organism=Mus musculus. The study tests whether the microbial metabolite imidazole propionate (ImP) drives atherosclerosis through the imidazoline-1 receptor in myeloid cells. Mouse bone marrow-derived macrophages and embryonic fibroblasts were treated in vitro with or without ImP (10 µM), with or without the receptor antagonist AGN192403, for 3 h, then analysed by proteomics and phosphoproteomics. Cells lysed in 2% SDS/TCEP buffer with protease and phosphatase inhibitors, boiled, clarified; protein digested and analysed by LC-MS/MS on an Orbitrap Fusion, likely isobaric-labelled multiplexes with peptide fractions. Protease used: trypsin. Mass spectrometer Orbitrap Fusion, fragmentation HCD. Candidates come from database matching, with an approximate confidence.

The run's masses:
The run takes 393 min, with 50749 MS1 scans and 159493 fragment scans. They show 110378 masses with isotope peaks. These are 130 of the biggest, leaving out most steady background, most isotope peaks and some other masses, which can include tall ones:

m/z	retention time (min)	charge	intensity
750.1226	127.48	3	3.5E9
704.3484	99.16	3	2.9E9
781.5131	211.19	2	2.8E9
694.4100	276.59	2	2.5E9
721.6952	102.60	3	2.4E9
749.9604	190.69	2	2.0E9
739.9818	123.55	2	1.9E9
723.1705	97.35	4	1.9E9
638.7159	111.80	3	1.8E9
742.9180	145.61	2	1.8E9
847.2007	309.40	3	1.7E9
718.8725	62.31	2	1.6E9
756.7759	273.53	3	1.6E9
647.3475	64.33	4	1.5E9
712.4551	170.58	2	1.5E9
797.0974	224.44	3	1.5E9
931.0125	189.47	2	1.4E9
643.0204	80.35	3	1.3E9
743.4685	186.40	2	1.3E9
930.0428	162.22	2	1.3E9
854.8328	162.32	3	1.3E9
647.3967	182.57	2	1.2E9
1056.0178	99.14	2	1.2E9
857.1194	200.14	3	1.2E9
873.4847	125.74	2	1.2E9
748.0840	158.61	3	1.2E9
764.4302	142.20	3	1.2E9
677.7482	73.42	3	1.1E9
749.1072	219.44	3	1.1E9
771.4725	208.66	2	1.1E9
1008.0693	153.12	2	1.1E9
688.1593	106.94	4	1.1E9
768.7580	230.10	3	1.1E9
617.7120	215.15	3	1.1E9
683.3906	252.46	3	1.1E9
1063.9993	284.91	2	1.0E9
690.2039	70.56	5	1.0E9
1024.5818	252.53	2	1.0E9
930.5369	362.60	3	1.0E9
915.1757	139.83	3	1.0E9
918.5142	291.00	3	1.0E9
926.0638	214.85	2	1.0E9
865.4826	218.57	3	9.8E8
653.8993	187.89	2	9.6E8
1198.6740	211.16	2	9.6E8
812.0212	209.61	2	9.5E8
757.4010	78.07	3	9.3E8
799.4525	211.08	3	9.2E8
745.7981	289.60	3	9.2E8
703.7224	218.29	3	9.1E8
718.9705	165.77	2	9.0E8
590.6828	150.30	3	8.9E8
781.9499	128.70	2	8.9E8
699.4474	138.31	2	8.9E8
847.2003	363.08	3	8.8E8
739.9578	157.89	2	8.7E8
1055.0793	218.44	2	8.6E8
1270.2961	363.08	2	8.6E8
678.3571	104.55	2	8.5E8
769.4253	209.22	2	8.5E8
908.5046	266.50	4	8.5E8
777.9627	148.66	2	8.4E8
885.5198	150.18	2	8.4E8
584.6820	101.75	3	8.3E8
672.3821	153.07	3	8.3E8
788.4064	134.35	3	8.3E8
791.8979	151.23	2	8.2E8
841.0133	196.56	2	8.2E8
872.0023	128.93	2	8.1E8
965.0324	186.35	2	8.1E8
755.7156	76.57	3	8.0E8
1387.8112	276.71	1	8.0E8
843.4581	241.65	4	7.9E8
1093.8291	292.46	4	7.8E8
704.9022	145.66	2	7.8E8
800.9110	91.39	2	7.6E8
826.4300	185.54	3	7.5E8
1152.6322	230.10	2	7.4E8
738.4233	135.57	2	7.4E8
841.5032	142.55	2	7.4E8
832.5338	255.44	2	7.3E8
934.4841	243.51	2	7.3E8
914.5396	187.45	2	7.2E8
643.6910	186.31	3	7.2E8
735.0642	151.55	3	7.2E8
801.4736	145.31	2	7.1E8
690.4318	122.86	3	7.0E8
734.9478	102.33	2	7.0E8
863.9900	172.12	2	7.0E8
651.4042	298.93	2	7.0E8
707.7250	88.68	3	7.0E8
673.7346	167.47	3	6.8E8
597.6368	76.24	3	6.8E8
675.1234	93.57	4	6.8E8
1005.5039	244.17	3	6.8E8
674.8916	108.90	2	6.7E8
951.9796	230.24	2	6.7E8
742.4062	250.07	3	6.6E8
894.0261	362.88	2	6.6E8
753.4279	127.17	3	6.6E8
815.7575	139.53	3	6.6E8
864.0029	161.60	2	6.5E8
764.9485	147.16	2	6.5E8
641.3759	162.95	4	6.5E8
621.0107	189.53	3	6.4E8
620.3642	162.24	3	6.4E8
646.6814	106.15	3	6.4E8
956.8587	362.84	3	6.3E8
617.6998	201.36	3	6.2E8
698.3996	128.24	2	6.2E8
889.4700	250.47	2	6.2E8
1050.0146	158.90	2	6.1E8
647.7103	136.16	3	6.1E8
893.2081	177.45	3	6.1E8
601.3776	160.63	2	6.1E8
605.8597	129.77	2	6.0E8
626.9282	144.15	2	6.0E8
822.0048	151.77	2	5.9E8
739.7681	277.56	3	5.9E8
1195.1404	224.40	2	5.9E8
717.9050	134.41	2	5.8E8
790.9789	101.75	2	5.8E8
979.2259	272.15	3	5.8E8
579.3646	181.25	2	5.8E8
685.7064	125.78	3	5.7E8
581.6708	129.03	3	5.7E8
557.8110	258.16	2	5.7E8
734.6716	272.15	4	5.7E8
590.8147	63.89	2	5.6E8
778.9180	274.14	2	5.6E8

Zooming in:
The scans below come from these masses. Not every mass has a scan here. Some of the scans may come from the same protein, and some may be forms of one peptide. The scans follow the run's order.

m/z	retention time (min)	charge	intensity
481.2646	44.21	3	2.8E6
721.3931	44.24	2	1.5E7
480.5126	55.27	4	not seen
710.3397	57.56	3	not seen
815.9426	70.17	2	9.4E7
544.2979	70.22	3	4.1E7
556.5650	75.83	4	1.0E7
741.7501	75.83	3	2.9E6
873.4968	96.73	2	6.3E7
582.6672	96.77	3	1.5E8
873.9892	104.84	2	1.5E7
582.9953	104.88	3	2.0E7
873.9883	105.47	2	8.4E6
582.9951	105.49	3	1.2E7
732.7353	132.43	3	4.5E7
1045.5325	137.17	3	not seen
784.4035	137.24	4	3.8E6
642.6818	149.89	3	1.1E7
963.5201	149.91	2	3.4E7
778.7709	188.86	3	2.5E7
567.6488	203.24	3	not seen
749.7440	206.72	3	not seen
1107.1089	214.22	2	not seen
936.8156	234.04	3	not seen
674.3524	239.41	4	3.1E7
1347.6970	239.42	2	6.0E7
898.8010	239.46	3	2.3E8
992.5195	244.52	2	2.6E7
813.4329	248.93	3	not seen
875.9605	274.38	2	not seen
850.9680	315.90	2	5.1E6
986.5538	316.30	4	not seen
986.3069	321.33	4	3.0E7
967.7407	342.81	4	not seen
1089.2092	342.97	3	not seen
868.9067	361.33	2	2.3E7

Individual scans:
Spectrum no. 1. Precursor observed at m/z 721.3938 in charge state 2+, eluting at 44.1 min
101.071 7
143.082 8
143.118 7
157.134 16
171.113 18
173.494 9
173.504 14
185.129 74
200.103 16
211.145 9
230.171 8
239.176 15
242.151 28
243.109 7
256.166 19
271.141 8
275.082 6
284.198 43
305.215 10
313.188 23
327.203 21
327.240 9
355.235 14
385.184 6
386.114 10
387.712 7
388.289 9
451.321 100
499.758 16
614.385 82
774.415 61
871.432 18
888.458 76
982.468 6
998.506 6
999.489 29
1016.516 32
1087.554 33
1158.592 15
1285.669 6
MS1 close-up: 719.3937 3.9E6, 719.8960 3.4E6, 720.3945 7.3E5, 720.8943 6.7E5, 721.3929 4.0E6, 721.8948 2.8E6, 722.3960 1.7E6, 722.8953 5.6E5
Top candidate: IAVAAQNC(+57.02)YK(+304.21), probability 0.99
Fragment ions: 101.07 [immonium Q], 143.08 [int(AA)], 143.12 [int(AV-CO)], 157.13 [a2], 171.11 [int(AV)], 185.13 [b2], 200.10 [int(AQ)], 242.15 [int(AVA)], 243.11 [int(QN)], 271.14 [int(AAQ)], 275.08 [int(NC(+57.02))], 284.20 [b3], 305.22 [tag ion], 313.19 [int(AVAA)], 327.24 [a4], 355.24 [b4], 385.18 [int(AAQN)], 451.32 [y1], 614.39 [y2], 774.42 [y3], 871.43 [y4-NH3], 888.46 [y4], 999.49 [y5-NH3], 1016.52 [y5], 1087.55 [y6], 1158.59 [y7]

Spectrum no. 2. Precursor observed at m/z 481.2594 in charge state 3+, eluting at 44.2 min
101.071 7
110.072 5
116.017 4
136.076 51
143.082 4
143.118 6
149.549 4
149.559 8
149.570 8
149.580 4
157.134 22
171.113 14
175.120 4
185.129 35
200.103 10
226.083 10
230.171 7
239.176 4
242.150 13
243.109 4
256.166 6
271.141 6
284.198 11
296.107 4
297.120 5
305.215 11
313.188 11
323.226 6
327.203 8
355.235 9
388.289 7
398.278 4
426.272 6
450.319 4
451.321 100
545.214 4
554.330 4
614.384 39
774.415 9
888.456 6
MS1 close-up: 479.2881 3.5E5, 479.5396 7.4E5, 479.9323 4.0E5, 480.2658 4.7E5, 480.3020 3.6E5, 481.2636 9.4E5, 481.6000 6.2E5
The same neutral mass as scan 1, at another charge and at about the same time. Recurring here: scan 1's b2, b3, b4, y1, y2, y3 and y4.
Top candidate: IAVAAQNC(+57.02)YK(+304.21), probability 0.90
Fragment ions: 101.07 [immonium Q], 136.08 [immonium Y], 143.08 [int(AA)], 143.12 [int(AV-CO)], 157.13 [a2], 171.11 [int(AV)], 185.13 [b2], 200.10 [int(AQ)], 242.15 [int(AVA)], 243.11 [int(QN)], 271.14 [int(AAQ)], 284.20 [b3], 305.22 [tag ion], 313.19 [int(AVAA)], 355.24 [b4], 398.28 [a5], 426.27 [b5], 451.32 [y1], 554.33 [b6], 614.38 [y2], 774.42 [y3], 888.46 [y4]

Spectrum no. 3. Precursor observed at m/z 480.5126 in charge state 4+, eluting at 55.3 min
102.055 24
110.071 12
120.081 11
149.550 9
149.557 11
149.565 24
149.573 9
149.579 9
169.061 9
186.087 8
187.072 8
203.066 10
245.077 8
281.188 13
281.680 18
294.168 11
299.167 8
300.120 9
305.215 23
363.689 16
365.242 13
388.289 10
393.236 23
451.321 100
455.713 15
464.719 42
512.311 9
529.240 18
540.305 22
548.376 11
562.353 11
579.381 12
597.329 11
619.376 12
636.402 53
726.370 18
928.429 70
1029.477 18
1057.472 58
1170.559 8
Top candidate: RHVFGESDELIGQK(+304.21), probability 0.99
Fragment ions: 102.06 [immonium E], 110.07 [immonium H], 120.08 [immonium F], 169.06 [int(GE-H2O)], 186.09 [int(GQ)], 187.07 [int(GE)], 203.07 [int(SD)], 245.08 [int(DE)], 281.68 [y2-NH3^2+], 294.17 [b2], 299.17 [b5^2+], 305.22 [tag ion], 363.69 [b6^2+], 365.24 [a3], 393.24 [b3], 451.32 [y1], 455.71 [b8-H2O^2+], 464.72 [b8^2+], 512.31 [a4], 529.24 [b9^2+], 540.31 [b4], 562.35 [y2-NH3], 579.38 [y2], 597.33 [b5], 619.38 [y3-NH3], 636.40 [y3], 726.37 [b6], 928.43 [b8], 1029.48 [a9], 1057.47 [b9], 1170.56 [b10]

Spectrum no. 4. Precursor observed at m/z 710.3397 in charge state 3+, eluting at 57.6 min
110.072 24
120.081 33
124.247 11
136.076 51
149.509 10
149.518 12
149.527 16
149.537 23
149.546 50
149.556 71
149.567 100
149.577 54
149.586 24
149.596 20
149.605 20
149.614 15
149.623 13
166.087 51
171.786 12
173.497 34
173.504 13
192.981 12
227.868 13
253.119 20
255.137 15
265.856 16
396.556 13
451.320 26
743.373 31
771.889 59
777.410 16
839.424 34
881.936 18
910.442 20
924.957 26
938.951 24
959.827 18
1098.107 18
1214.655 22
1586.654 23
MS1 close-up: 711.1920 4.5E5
Top candidate: (+304.21)-SNSGPYR(+28.03)GGYGGGYGGGSF, probability 0.30
Fragment ions: 120.08 [immonium F], 136.08 [immonium Y], 166.09 [y1], 253.12 [y2], 743.37 [b12^2+], 771.89 [b13^2+], 881.94 [b15^2+], 938.95 [b17^2+]

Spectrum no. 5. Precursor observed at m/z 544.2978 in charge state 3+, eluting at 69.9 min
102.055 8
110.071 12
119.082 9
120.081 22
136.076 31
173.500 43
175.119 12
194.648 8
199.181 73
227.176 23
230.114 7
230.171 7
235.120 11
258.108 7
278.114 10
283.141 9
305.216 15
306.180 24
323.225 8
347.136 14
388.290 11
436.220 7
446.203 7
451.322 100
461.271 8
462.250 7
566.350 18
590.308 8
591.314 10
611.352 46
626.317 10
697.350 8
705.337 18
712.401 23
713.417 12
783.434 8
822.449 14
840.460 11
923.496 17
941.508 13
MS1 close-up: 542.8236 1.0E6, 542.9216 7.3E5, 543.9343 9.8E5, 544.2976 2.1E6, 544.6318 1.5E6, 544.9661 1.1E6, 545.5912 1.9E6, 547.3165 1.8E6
Top candidate: IIYGGSVTGATC(+57.02)K(+304.21), probability 0.99
Fragment ions: 136.08 [immonium Y], 199.18 [a2], 227.18 [b2], 230.11 [int(TGA)], 278.11 [int(YGG)], 305.22 [tag ion], 306.18 [y2^2+], 451.32 [y1], 462.25 [y6-H2O^2+], 591.31 [b6], 611.35 [y2], 712.40 [y3], 783.43 [y4], 822.45 [y5-H2O], 840.46 [y5], 923.50 [y6-H2O], 941.51 [y6]

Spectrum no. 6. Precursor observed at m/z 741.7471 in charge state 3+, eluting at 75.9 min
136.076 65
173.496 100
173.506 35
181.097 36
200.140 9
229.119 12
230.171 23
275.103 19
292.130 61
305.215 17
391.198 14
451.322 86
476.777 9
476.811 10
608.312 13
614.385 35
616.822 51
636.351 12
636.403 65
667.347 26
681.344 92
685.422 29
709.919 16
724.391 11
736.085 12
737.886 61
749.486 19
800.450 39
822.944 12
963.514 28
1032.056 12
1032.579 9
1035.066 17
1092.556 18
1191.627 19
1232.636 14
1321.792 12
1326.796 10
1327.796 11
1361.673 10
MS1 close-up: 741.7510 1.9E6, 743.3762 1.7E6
Against scan 3, this peptide measures about 304.20 Da heavier. Recurring here: scan 3's y1 and y3. Moved by the same mass, divided by the ion's charge: that scan's b8 to 1232.64, b8^2+ to 616.82, b9 to 1361.67, b9^2+ to 681.34.
Top candidate: (+304.21)-RHVFGESDELIGQK(+304.21), probability 0.90
Fragment ions: 305.22 [tag ion], 451.32 [y1], 608.31 [b8-NH3^2+], 616.82 [b8^2+], 636.40 [y3], 681.34 [b9^2+], 736.09 [parent-NH3^3+], 737.89 [b10^2+], 749.49 [y4], 822.94 [b12^2+], 1232.64 [b8], 1361.67 [b9]

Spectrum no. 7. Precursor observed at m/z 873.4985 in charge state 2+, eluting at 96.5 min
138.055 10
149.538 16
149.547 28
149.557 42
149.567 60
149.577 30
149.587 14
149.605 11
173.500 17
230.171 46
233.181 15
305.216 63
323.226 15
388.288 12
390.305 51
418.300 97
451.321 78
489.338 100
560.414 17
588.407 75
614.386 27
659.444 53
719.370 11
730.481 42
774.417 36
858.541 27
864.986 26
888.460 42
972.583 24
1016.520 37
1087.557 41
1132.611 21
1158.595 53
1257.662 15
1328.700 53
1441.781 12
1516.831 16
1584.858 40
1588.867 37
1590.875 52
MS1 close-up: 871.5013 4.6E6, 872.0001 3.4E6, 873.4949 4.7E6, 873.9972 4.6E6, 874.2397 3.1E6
Relative to scan 1, this peptide measures about 304.21 Da heavier. The peaks in common include that scan's y1, y2, y3, y4, y5, y6 and y7. Shifted by that mass: that scan's b2 to 489.34, b3 to 588.41, b4 to 659.44.
Top candidate: (+304.21)-IAVAAQNC(+57.02)YK(+304.21), probability 0.99
Fragment ions: 305.22 [tag ion], 390.31 [a1], 418.30 [b1], 451.32 [y1], 489.34 [b2], 560.41 [a3], 588.41 [b3], 614.39 [y2], 659.44 [b4], 730.48 [b5], 774.42 [y3], 858.54 [b6], 864.99 [parent-NH3^2+], 888.46 [y4], 972.58 [b7], 1016.52 [y5], 1087.56 [y6], 1132.61 [b8], 1158.60 [y7], 1257.66 [y8], 1328.70 [y9]

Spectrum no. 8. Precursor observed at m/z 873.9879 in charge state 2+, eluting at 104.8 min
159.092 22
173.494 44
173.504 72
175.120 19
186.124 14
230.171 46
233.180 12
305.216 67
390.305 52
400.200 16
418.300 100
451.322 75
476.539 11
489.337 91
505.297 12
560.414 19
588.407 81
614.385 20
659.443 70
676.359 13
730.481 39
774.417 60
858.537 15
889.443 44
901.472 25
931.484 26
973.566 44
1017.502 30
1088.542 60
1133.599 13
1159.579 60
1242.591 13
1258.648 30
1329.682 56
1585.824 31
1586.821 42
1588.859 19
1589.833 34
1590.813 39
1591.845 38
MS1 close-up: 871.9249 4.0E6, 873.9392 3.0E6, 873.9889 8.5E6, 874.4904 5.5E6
Against scan 7, the neutral mass is about 0.98 Da heavier. The peaks in common include that scan's b2, b3, b4, b5, b6, y1, y2 and y3. Shifted by that mass: that scan's b7 to 973.57, b8 to 1133.60, y4 to 889.44, y5 to 1017.50, y6 to 1088.54.
Top candidate: (+304.21)-IAVAAQN(+0.98)C(+57.02)YK(+304.21), probability 0.99
Fragment ions: 305.22 [tag ion], 390.31 [a1], 418.30 [b1], 451.32 [y1], 489.34 [b2], 560.41 [a3], 588.41 [b3], 614.39 [y2], 659.44 [b4], 730.48 [b5], 774.42 [y3], 858.54 [b6], 889.44 [y4], 973.57 [b7], 1017.50 [y5], 1088.54 [y6], 1133.60 [b8], 1159.58 [y7], 1258.65 [y8], 1329.68 [y9]

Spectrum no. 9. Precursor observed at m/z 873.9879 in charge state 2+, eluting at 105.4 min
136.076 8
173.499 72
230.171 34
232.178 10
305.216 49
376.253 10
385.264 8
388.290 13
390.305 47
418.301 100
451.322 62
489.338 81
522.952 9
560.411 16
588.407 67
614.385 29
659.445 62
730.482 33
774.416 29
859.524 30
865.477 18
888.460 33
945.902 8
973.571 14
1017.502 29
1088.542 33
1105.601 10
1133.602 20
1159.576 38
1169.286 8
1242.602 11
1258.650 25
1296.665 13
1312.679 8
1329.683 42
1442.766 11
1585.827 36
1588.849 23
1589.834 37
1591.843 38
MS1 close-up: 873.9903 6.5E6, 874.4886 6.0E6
Same precursor as scan 8. A modification may sit on another residue here, which would move the fragments between the two sites. Shared peaks include that scan's y1, y2, y3, y5, y6, y7, y8 and y9.
Top candidate: (+304.21)-IAVAAQ(+0.98)NC(+57.02)YK(+304.21), probability 0.99
Fragment ions: 136.08 [immonium Y], 305.22 [tag ion], 390.31 [a1], 418.30 [b1], 451.32 [y1], 489.34 [b2], 560.41 [a3], 588.41 [b3], 614.39 [y2], 659.45 [b4], 730.48 [b5], 774.42 [y3], 859.52 [b6], 865.48 [parent-NH3^2+], 888.46 [y4], 973.57 [b7], 1017.50 [y5], 1088.54 [y6], 1105.60 [a8], 1133.60 [b8], 1159.58 [y7], 1258.65 [y8], 1296.67 [b9], 1329.68 [y9]

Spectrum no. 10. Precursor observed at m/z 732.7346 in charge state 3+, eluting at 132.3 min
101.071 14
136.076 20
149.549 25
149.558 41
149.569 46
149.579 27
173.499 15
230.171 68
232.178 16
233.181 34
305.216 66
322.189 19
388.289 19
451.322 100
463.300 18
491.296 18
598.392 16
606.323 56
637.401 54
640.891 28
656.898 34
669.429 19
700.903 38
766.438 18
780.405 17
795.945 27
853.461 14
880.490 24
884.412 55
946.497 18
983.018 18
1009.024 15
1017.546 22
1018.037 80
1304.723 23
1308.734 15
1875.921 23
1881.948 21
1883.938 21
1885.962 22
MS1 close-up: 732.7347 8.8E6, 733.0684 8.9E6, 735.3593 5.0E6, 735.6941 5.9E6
Top candidate: (+304.21)-WDYDK(+304.21)NEWK(+304.21), probability 0.99
Fragment ions: 136.08 [immonium Y], 305.22 [tag ion], 451.32 [y1], 463.30 [a1], 491.30 [b1], 606.32 [b2], 637.40 [y2], 656.90 [y5^2+], 766.44 [y3], 780.41 [b7^2+], 795.95 [y7^2+], 853.46 [y8^2+], 880.49 [y4], 884.41 [b4]

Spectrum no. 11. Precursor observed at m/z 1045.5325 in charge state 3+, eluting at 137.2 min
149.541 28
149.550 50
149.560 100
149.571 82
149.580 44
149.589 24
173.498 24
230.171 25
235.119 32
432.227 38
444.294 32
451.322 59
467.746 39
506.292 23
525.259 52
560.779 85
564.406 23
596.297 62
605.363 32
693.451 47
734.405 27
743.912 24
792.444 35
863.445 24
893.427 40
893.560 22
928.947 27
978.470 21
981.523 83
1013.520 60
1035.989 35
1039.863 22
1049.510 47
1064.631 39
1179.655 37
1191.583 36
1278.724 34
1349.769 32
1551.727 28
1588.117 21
Top candidate: (+304.21)-SNVEEADAAMAASPHAVDGNTVELK(+304.21), probability 0.99
Fragment ions: 235.12 [int(PH)], 451.32 [y1], 506.29 [b2], 564.41 [y2], 605.36 [b3], 693.45 [y3], 734.41 [b4], 743.91 [y11^2+], 792.44 [y12^2+], 863.45 [b5], 893.43 [b15^2+], 893.56 [y5], 928.95 [b16^2+], 978.47 [b17^2+], 1035.99 [b18^2+], 1039.86 [parent-NH3^3+], 1049.51 [b7], 1064.63 [y7], 1179.66 [y8], 1191.58 [b9], 1278.72 [y9], 1349.77 [y10], 1551.73 [b13]

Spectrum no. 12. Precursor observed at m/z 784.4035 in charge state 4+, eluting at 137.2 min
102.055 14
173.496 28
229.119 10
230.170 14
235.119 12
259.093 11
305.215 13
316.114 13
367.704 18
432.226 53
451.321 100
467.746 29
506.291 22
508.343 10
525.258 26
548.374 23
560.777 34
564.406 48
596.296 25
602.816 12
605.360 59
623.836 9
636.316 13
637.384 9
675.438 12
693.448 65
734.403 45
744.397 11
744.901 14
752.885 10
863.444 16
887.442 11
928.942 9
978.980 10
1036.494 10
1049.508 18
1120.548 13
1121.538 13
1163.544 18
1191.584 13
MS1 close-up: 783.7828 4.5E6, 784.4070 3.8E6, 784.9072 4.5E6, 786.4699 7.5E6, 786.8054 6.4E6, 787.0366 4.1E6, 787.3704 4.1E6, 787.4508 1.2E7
The same neutral mass as scan 11, at another charge and at about the same time. Recurring here: scan 11's b4, b5, b7, b9, b16^2+, y1, y2 and y3.
Top candidate: (+304.21)-SNVEEADAAMAASPHAVDGNTVELK(+304.21), probability 0.99
Fragment ions: 102.06 [immonium E], 229.12 [int(VE)], 235.12 [int(PH)], 259.09 [int(EE)], 305.22 [tag ion], 316.11 [int(EAD)], 451.32 [y1], 506.29 [b2], 564.41 [y2], 605.36 [b3], 675.44 [y3-H2O], 693.45 [y3], 734.40 [b4], 863.44 [b5], 928.94 [b16^2+], 1049.51 [b7], 1120.55 [b8], 1163.54 [b21-NH3^2+], 1191.58 [b9]

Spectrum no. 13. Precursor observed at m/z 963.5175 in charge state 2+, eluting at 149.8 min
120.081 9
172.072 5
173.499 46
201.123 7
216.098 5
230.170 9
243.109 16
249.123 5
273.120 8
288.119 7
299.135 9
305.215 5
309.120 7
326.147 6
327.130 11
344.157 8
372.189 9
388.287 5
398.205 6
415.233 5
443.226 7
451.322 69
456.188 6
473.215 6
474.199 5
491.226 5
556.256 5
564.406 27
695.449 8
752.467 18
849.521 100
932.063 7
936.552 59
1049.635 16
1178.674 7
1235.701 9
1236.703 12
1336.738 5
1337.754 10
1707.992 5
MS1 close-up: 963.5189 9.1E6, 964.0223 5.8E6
Top candidate: VTNGAFTGEISPGMIK(+304.21), probability 0.99
Fragment ions: 120.08 [immonium F], 172.07 [int(NG)], 201.12 [b2], 216.10 [int(TN)], 243.11 [int(NGA)], 249.12 [int(FT)], 273.12 [int(TNG)], 288.12 [int(TGE)], 305.22 [tag ion], 344.16 [int(TNGA)], 372.19 [b4], 415.23 [a5], 443.23 [b5], 451.32 [y1], 564.41 [y2], 695.45 [y3], 752.47 [y4], 849.52 [y5], 936.55 [y6], 1049.64 [y7], 1178.67 [y8], 1235.70 [y9], 1236.70 [y9 M+1], 1336.74 [y10]

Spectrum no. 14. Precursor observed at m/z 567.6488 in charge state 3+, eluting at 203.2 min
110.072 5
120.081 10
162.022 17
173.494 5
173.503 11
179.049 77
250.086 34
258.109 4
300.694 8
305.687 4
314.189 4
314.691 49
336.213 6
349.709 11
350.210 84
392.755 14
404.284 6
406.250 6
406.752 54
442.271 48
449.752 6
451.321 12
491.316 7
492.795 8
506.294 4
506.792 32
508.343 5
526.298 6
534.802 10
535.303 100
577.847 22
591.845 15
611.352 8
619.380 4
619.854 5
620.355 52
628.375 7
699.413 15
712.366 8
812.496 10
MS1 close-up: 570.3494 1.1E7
Top candidate: (+304.21)-VSHALAEGLGVIAC(+57.02), probability 0.99
Fragment ions: 110.07 [immonium H], 179.05 [y1], 250.09 [y2], 258.11 [int(AEG)], 305.69 [b3-H2O^2+], 314.69 [b3^2+], 350.21 [b4^2+], 404.28 [b1], 406.75 [b5^2+], 442.27 [b6^2+], 491.32 [b2], 506.79 [b7^2+], 526.30 [b8-H2O^2+], 535.30 [b8^2+], 591.85 [b9^2+], 611.35 [b10-H2O^2+], 620.36 [b10^2+], 628.38 [b3], 699.41 [b4], 812.50 [b5]

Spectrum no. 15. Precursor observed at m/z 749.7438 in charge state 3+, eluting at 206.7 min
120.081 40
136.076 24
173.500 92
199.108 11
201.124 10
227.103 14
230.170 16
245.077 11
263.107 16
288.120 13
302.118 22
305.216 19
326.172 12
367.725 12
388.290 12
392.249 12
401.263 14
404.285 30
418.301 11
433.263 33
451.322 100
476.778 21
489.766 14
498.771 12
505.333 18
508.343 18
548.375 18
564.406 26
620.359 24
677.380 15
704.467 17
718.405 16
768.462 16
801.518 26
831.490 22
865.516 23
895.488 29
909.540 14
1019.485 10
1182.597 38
Top candidate: (+304.21)-VTN(+0.98)GAFTGEISPGM(+15.99)IK(+304.21), probability 0.90 / (+304.21)-VTN(+0.98)GAFTGEISP(+15.99)GMIK(+304.21), probability 0.05
Localization is not certain.
Fragment ions (first sequence): 120.08 [immonium F], 201.12 [int(IS)], 288.12 [int(TGE)], 302.12 [int(PGM(+15.99))], 305.22 [tag ion], 401.26 [y5-CH4SO^2+], 404.29 [b1], 433.26 [y5^2+], 451.32 [y1], 476.78 [y6^2+], 505.33 [b2], 564.41 [y2], 620.36 [b3], 677.38 [b4], 704.47 [y4-CH4SO], 768.46 [y4], 801.52 [y5-CH4SO], 865.52 [y5], 895.49 [b6], 1182.60 [b9]

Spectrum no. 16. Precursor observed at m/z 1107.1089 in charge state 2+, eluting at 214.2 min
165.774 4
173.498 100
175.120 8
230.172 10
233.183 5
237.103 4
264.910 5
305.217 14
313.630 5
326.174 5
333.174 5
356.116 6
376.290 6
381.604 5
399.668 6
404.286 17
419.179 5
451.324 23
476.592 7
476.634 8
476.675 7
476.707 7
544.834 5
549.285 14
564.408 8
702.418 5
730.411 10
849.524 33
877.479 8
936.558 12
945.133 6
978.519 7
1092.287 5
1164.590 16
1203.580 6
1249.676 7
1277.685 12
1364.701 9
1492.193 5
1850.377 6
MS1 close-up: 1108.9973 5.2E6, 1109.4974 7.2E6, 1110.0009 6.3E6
Against scan 13, the neutral mass is about 287.18 Da heavier. Recurring here: that scan's y1, y2, y5 and y6. Moved by the same mass: scan 13's b5 to 730.41.
Top candidate: (+304.21)-VTN(-17.03)GAFTGEISPGMIK(+304.21), probability 0.70
Fragment ions: 305.22 [tag ion], 376.29 [a1], 404.29 [b1], 451.32 [y1], 564.41 [y2], 702.42 [a5], 730.41 [b5], 849.52 [y5], 877.48 [b6], 936.56 [y6], 978.52 [b7], 1164.59 [b9], 1249.68 [a10], 1277.69 [b10], 1364.70 [b11]

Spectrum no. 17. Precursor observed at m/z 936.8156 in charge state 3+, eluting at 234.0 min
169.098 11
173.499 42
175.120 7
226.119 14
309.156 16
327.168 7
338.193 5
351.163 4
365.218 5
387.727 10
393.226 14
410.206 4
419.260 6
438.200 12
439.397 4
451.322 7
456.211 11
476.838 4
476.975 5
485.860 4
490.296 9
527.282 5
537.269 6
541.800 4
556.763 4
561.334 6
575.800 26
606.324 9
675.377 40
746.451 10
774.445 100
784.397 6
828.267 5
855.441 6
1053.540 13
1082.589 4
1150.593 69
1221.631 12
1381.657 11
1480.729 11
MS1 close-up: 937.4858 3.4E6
Top candidate: (+304.21)-NAANVPAGTEVVC(+57.02)APPTAYIDFAR, probability 0.99
Fragment ions: 169.10 [int(PA)], 175.12 [y1], 226.12 [int(PAG)], 327.17 [int(PAGT)], 393.23 [y3], 419.26 [b1], 456.21 [int(PAGTE)], 490.30 [b2], 561.33 [b3], 575.80 [y10^2+], 675.38 [b4], 746.45 [a5], 774.45 [b5], 784.40 [y6], 855.44 [y7], 1053.54 [y9], 1082.59 [b9-H2O], 1150.59 [y10], 1221.63 [y11], 1381.66 [y12], 1480.73 [y13]

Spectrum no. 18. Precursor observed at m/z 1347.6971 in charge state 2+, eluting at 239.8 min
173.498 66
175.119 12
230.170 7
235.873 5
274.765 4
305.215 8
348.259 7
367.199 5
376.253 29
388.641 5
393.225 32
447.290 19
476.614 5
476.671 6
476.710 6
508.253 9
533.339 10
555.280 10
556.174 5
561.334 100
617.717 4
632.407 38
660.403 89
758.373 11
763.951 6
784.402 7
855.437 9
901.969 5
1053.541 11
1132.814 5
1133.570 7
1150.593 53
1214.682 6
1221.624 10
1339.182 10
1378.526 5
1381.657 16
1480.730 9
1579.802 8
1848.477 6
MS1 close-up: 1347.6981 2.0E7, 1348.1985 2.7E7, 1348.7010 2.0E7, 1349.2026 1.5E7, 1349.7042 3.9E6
Against scan 17, the neutral mass is about 114.05 Da lighter. The peaks in common include that scan's y3, y6, y7, y9, y10, y11, y12 and y13. Shifted by that mass: scan 17's b2 to 376.25 (b1 here), b3 to 447.29 (b2 here), b4 to 561.33 (b3 here), b5 to 660.40 (b4 here).
Top candidate: (+304.21)-AANVPAGTEVVC(+57.02)APPTAYIDFAR, probability 0.99
Fragment ions: 175.12 [y1], 305.22 [tag ion], 348.26 [a1], 367.20 [int(APPT)], 376.25 [b1], 393.23 [y3], 447.29 [b2], 508.25 [y4], 533.34 [a3], 555.28 [int(PAGTEV)], 561.33 [b3], 632.41 [a4], 660.40 [b4], 784.40 [y6], 855.44 [y7], 1053.54 [y9], 1133.57 [y10-NH3], 1150.59 [y10], 1214.68 [b10], 1221.62 [y11], 1339.18 [parent-NH3^2+], 1381.66 [y12], 1480.73 [y13], 1579.80 [y14]

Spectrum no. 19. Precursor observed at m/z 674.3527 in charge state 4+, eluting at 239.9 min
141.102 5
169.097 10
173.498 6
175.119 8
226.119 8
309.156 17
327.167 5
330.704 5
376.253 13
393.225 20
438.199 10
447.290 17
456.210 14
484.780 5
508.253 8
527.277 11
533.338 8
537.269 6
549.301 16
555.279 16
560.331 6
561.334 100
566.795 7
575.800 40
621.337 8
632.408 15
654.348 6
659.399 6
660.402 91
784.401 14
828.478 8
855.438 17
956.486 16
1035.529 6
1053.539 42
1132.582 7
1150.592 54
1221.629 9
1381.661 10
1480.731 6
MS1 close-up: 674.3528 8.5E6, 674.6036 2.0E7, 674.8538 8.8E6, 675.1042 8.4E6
The same neutral mass as scan 18, in a different charge state and at about the same time. Shared peaks include that scan's y4, y6, y7, y9, y10, y11, y12 and y13.
Top candidate: (+304.21)-AANVPAGTEVVC(+57.02)APPTAYIDFAR, probability 0.99
Fragment ions: 141.10 [int(PA-CO)], 169.10 [int(PA)], 175.12 [y1], 226.12 [int(PAG)], 327.17 [int(PAGT)], 376.25 [b1], 393.23 [y3], 447.29 [b2], 456.21 [int(PAGTE)], 508.25 [y4], 527.28 [y9^2+], 533.34 [a3], 555.28 [int(PAGTEV)], 561.33 [b3], 566.80 [y10-H2O^2+], 575.80 [y10^2+], 621.34 [y5], 632.41 [a4], 660.40 [b4], 784.40 [y6], 855.44 [y7], 956.49 [y8], 1035.53 [y9-H2O], 1053.54 [y9], 1132.58 [y10-H2O], 1150.59 [y10], 1221.63 [y11], 1381.66 [y12], 1480.73 [y13]

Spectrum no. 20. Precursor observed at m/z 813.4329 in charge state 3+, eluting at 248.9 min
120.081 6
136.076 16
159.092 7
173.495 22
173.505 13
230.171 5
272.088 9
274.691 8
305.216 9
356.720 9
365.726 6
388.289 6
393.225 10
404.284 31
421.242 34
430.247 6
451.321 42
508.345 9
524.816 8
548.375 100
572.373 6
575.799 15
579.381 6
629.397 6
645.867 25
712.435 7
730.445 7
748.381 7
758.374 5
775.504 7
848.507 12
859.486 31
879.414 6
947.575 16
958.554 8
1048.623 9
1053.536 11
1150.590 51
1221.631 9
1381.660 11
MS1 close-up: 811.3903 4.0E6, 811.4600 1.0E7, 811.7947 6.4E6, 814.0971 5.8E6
Against scan 18, this peptide measures about 256.10 Da lighter. The peaks in common include that scan's y3, y9, y10, y11 and y12.
Top candidate: (+304.21)-VPAGTEVVC(+57.02)APPTAYIDFAR, probability 0.99
Fragment ions: 120.08 [immonium F], 136.08 [immonium Y], 305.22 [tag ion], 393.23 [y3], 404.28 [b1], 572.37 [b3], 575.80 [y10^2+], 629.40 [b4], 712.44 [b5-H2O], 730.45 [b5], 859.49 [b6], 958.55 [b7], 1053.54 [y9], 1150.59 [y10], 1221.63 [y11], 1381.66 [y12]

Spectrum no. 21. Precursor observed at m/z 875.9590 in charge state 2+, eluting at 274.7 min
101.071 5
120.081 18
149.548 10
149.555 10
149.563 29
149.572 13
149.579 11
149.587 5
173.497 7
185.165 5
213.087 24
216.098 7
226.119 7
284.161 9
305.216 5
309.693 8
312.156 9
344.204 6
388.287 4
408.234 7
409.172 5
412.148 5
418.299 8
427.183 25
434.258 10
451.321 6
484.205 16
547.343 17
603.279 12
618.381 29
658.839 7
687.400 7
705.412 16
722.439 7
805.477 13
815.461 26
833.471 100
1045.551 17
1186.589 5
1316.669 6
Top candidate: (+304.21)-ELASQPDVDGFLVG, probability 0.99
Fragment ions: 101.07 [immonium Q], 120.08 [immonium F], 213.09 [int(PD)], 216.10 [int(SQ)], 226.12 [int(QP)], 305.22 [tag ion], 312.16 [int(PDV)], 427.18 [int(PDVD)], 434.26 [b1], 484.21 [int(PDVDG)], 547.34 [b2], 618.38 [b3], 687.40 [b4-H2O], 705.41 [b4], 805.48 [a5], 815.46 [b5-H2O], 833.47 [b5], 1045.55 [b7], 1316.67 [b10]

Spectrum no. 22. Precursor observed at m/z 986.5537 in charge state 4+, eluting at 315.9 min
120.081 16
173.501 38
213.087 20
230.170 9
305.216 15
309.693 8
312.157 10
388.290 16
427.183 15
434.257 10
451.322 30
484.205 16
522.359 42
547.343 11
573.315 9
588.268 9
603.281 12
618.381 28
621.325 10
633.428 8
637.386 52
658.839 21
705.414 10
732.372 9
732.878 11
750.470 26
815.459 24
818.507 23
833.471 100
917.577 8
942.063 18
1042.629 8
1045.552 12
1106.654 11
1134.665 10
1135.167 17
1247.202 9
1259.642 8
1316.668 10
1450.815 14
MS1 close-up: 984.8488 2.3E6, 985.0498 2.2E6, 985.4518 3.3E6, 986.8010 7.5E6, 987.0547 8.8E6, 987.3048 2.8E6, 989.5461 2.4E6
Against scan 21, this peptide measures about 2192.28 Da heavier. Shared peaks include that scan's b1, b2, b3, b4, b5, b7 and b10.
Top candidate: (+304.21)-ELASQPDVDGFLVGGASLK(+304.21)PEFVDIIN(+0.98)AK(+304.21), probability 0.99
Fragment ions: 120.08 [immonium F], 213.09 [int(PD)], 305.22 [tag ion], 312.16 [int(PDV)], 427.18 [int(PDVD)], 434.26 [b1], 451.32 [y1], 484.21 [int(PDVDG)], 522.36 [y2], 547.34 [b2], 588.27 [int(PEFVD)], 618.38 [b3], 633.43 [int(SLK(+304.21))], 637.39 [y3], 705.41 [b4], 750.47 [y4], 815.46 [b5-H2O], 833.47 [b5], 942.06 [y11^2+], 1045.55 [b7], 1134.67 [y16^2+], 1135.17 [y16^2+ M+1], 1247.20 [b19^2+], 1259.64 [b9], 1316.67 [b10], 1450.82 [y10]

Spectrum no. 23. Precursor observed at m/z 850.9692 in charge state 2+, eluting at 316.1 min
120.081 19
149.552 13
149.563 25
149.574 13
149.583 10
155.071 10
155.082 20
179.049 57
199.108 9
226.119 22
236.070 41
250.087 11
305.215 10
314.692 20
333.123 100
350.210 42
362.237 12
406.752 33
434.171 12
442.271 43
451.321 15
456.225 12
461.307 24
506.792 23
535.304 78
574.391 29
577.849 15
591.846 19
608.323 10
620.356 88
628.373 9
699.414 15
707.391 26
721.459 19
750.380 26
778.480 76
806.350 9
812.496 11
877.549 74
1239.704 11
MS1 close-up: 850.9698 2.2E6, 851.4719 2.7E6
Same neutral mass as scan 14, at another charge, but 113 min later. Shared peaks include scan 14's b4, b5, b7^2+, b8^2+, b9^2+, b10^2+, y1 and y2.
Top candidate: (+304.21)-VSHALAEGLGVIAC(+57.02), probability 0.99
Fragment ions: 179.05 [y1], 250.09 [y2], 305.22 [tag ion], 506.79 [b7^2+], 535.30 [b8^2+], 591.85 [b9^2+], 620.36 [b10^2+], 628.37 [b3], 699.41 [b4], 812.50 [b5], 1239.70 [b10]

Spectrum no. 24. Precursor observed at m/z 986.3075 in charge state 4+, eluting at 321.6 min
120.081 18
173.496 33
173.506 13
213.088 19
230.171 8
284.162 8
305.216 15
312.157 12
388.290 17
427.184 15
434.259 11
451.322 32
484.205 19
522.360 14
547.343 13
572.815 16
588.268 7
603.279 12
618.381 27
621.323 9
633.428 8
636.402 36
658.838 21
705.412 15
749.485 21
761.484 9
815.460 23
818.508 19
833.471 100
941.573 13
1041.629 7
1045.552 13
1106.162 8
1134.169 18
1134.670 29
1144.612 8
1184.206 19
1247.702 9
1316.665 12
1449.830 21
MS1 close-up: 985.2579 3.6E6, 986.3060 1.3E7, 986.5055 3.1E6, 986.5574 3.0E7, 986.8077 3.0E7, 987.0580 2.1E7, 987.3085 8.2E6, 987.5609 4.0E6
Against scan 22, this peptide measures about 0.98 Da lighter. Recurring here: that scan's b2, b3, b4, b5, b7, b10, y1 and y2. Moved by the same mass, divided by the ion's charge: scan 22's y3 to 636.40, y4 to 749.49, y10 to 1449.83, y11^2+ to 941.57, y16^2+ to 1134.17.
Top candidate: (+304.21)-ELASQPDVDGFLVGGASLK(+304.21)PEFVDIINAK(+304.21), probability 0.99
Fragment ions: 120.08 [immonium F], 213.09 [int(PD)], 305.22 [tag ion], 312.16 [int(PDV)], 427.18 [int(PDVD)], 434.26 [b1], 451.32 [y1], 484.21 [int(PDVDG)], 522.36 [y2], 547.34 [b2], 588.27 [int(PEFVD)], 618.38 [b3], 633.43 [int(SLK(+304.21))], 636.40 [y3], 705.41 [b4], 749.49 [y4], 815.46 [b5-H2O], 833.47 [b5], 941.57 [y11^2+], 1041.63 [y13^2+], 1045.55 [b7], 1134.17 [y16^2+], 1134.67 [y16^2+ M+1], 1144.61 [b8], 1316.67 [b10], 1449.83 [y10]

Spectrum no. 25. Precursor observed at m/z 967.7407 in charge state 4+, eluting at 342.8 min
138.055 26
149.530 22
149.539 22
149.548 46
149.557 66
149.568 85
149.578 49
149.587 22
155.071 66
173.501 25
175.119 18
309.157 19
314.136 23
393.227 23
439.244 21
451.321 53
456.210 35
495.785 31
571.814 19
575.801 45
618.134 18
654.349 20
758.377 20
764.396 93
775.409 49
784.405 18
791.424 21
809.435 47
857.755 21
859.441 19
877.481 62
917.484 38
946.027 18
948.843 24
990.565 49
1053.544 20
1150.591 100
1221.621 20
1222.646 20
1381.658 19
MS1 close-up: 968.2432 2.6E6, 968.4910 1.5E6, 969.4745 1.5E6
Against scan 17, the neutral mass is about 1059.51 Da heavier. Shared peaks include that scan's y1, y3, y6, y9, y10^2+, y11 and y12.
Top candidate: (+304.21)-C(+57.02)LGELIC(+57.02)TLNAANVPAGTEVVC(+57.02)APPTAYIDFAR, probability 0.90
Fragment ions: 175.12 [y1], 393.23 [y3], 456.21 [int(PAGTE)], 575.80 [y10^2+], 764.40 [b4], 784.41 [y6], 877.48 [b5], 990.57 [b6], 1053.54 [y9], 1150.59 [b7], 1221.62 [y11], 1381.66 [y12]

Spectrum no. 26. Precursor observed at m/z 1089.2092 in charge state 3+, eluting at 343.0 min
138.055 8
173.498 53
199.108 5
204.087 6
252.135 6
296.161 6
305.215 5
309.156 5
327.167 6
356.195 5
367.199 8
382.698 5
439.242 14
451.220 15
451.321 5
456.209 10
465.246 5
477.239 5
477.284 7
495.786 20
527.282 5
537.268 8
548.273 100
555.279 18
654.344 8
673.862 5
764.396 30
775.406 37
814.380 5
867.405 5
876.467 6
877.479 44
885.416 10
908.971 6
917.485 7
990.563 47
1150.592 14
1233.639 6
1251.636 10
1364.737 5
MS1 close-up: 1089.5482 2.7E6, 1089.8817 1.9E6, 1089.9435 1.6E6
Relative to scan 25, this peptide measures about 602.33 Da lighter. Shared peaks include scan 25's b4, b5, b6 and b7. Shifted by that mass: that scan's y9 to 451.22 (y4 here).
Top candidate: (+304.21)-C(+57.02)LGELIC(+57.02)TLNAANVPAGTEVVC(+57.02)APPTAY, probability 0.90
Fragment ions: 199.11 [int(PT)], 296.16 [int(PPT)], 305.22 [tag ion], 327.17 [int(PAGT)], 356.20 [int(AANV)], 367.20 [int(APPT)], 451.22 [y4], 456.21 [int(PAGTE)], 465.25 [b1], 548.27 [y5], 555.28 [int(PAGTEV)], 764.40 [b4], 877.48 [b5], 990.56 [b6], 1150.59 [b7], 1233.64 [b8-H2O], 1251.64 [b8], 1364.74 [b9]

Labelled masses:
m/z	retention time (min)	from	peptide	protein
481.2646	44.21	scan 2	IAVAAQNC(+57.02)YK(+304.21)	Tpi1
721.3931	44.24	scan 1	IAVAAQNC(+57.02)YK(+304.21)	Tpi1
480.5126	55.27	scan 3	RHVFGESDELIGQK(+304.21)	Tpi1
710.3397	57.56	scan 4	(+304.21)-SNSGPYR(+28.03)GGYGGGYGGGSF (only a guess)	Hnrnpa0, if the peptide is right
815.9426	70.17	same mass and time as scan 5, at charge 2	IIYGGSVTGATC(+57.02)K(+304.21)	Tpi1
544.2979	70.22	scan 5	IIYGGSVTGATC(+57.02)K(+304.21)	Tpi1
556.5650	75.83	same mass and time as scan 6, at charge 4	(+304.21)-RHVFGESDELIGQK(+304.21)	Tpi1
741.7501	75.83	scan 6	(+304.21)-RHVFGESDELIGQK(+304.21)	Tpi1
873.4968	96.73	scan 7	(+304.21)-IAVAAQNC(+57.02)YK(+304.21)	Tpi1
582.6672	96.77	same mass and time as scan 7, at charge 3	(+304.21)-IAVAAQNC(+57.02)YK(+304.21)	Tpi1
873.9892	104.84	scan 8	(+304.21)-IAVAAQN(+0.98)C(+57.02)YK(+304.21)	Tpi1
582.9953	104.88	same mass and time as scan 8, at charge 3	(+304.21)-IAVAAQN(+0.98)C(+57.02)YK(+304.21)	Tpi1
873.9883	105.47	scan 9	(+304.21)-IAVAAQ(+0.98)NC(+57.02)YK(+304.21)	Tpi1
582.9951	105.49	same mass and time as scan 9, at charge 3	(+304.21)-IAVAAQ(+0.98)NC(+57.02)YK(+304.21)	Tpi1
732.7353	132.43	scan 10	(+304.21)-WDYDK(+304.21)NEWK(+304.21)	Cox4i1
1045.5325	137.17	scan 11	(+304.21)-SNVEEADAAMAASPHAVDGNTVELK(+304.21)	Hnrnpa0
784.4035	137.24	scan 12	(+304.21)-SNVEEADAAMAASPHAVDGNTVELK(+304.21)	Hnrnpa0
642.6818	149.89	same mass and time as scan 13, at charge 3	VTNGAFTGEISPGMIK(+304.21)	Tpi1
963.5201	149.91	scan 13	VTNGAFTGEISPGMIK(+304.21)	Tpi1
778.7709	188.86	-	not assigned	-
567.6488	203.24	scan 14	(+304.21)-VSHALAEGLGVIAC(+57.02)	Tpi1
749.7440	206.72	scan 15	(+304.21)-VTN(+0.98)GAFTGEISPGM(+15.99)IK(+304.21) (site uncertain)	Tpi1
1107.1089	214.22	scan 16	(+304.21)-VTN(-17.03)GAFTGEISPGMIK(+304.21) (uncertain)	Tpi1, if the peptide is right
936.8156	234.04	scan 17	(+304.21)-NAANVPAGTEVVC(+57.02)APPTAYIDFAR	Tpi1
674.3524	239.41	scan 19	(+304.21)-AANVPAGTEVVC(+57.02)APPTAYIDFAR	Tpi1
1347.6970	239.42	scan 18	(+304.21)-AANVPAGTEVVC(+57.02)APPTAYIDFAR	Tpi1
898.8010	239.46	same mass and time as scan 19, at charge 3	(+304.21)-AANVPAGTEVVC(+57.02)APPTAYIDFAR	Tpi1
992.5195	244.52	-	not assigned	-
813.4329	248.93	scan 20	(+304.21)-VPAGTEVVC(+57.02)APPTAYIDFAR	Tpi1
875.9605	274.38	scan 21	(+304.21)-ELASQPDVDGFLVG	Tpi1
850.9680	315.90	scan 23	(+304.21)-VSHALAEGLGVIAC(+57.02)	Tpi1
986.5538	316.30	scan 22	(+304.21)-ELASQPDVDGFLVGGASLK(+304.21)PEFVDIIN(+0.98)AK(+304.21)	Tpi1
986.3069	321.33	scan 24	(+304.21)-ELASQPDVDGFLVGGASLK(+304.21)PEFVDIINAK(+304.21)	Tpi1
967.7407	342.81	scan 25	(+304.21)-C(+57.02)LGELIC(+57.02)TLNAANVPAGTEVVC(+57.02)APPTAYIDFAR	Tpi1
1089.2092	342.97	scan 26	(+304.21)-C(+57.02)LGELIC(+57.02)TLNAANVPAGTEVVC(+57.02)APPTAY	Tpi1
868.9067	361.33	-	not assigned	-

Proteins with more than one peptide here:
- Scans 1, 2, 3, 5, 6, 7, 8, 9, 13, 14, 15, 17, 18, 19, 20, 21, 22, 23, 24, 25 and 26: 12 peptides of Triosephosphate isomerase (Tpi1, P17751). These scans cover residues 21-53, 60-85, 100-127 and 207-248 of its 249 residues. Scan 16 may belong here too.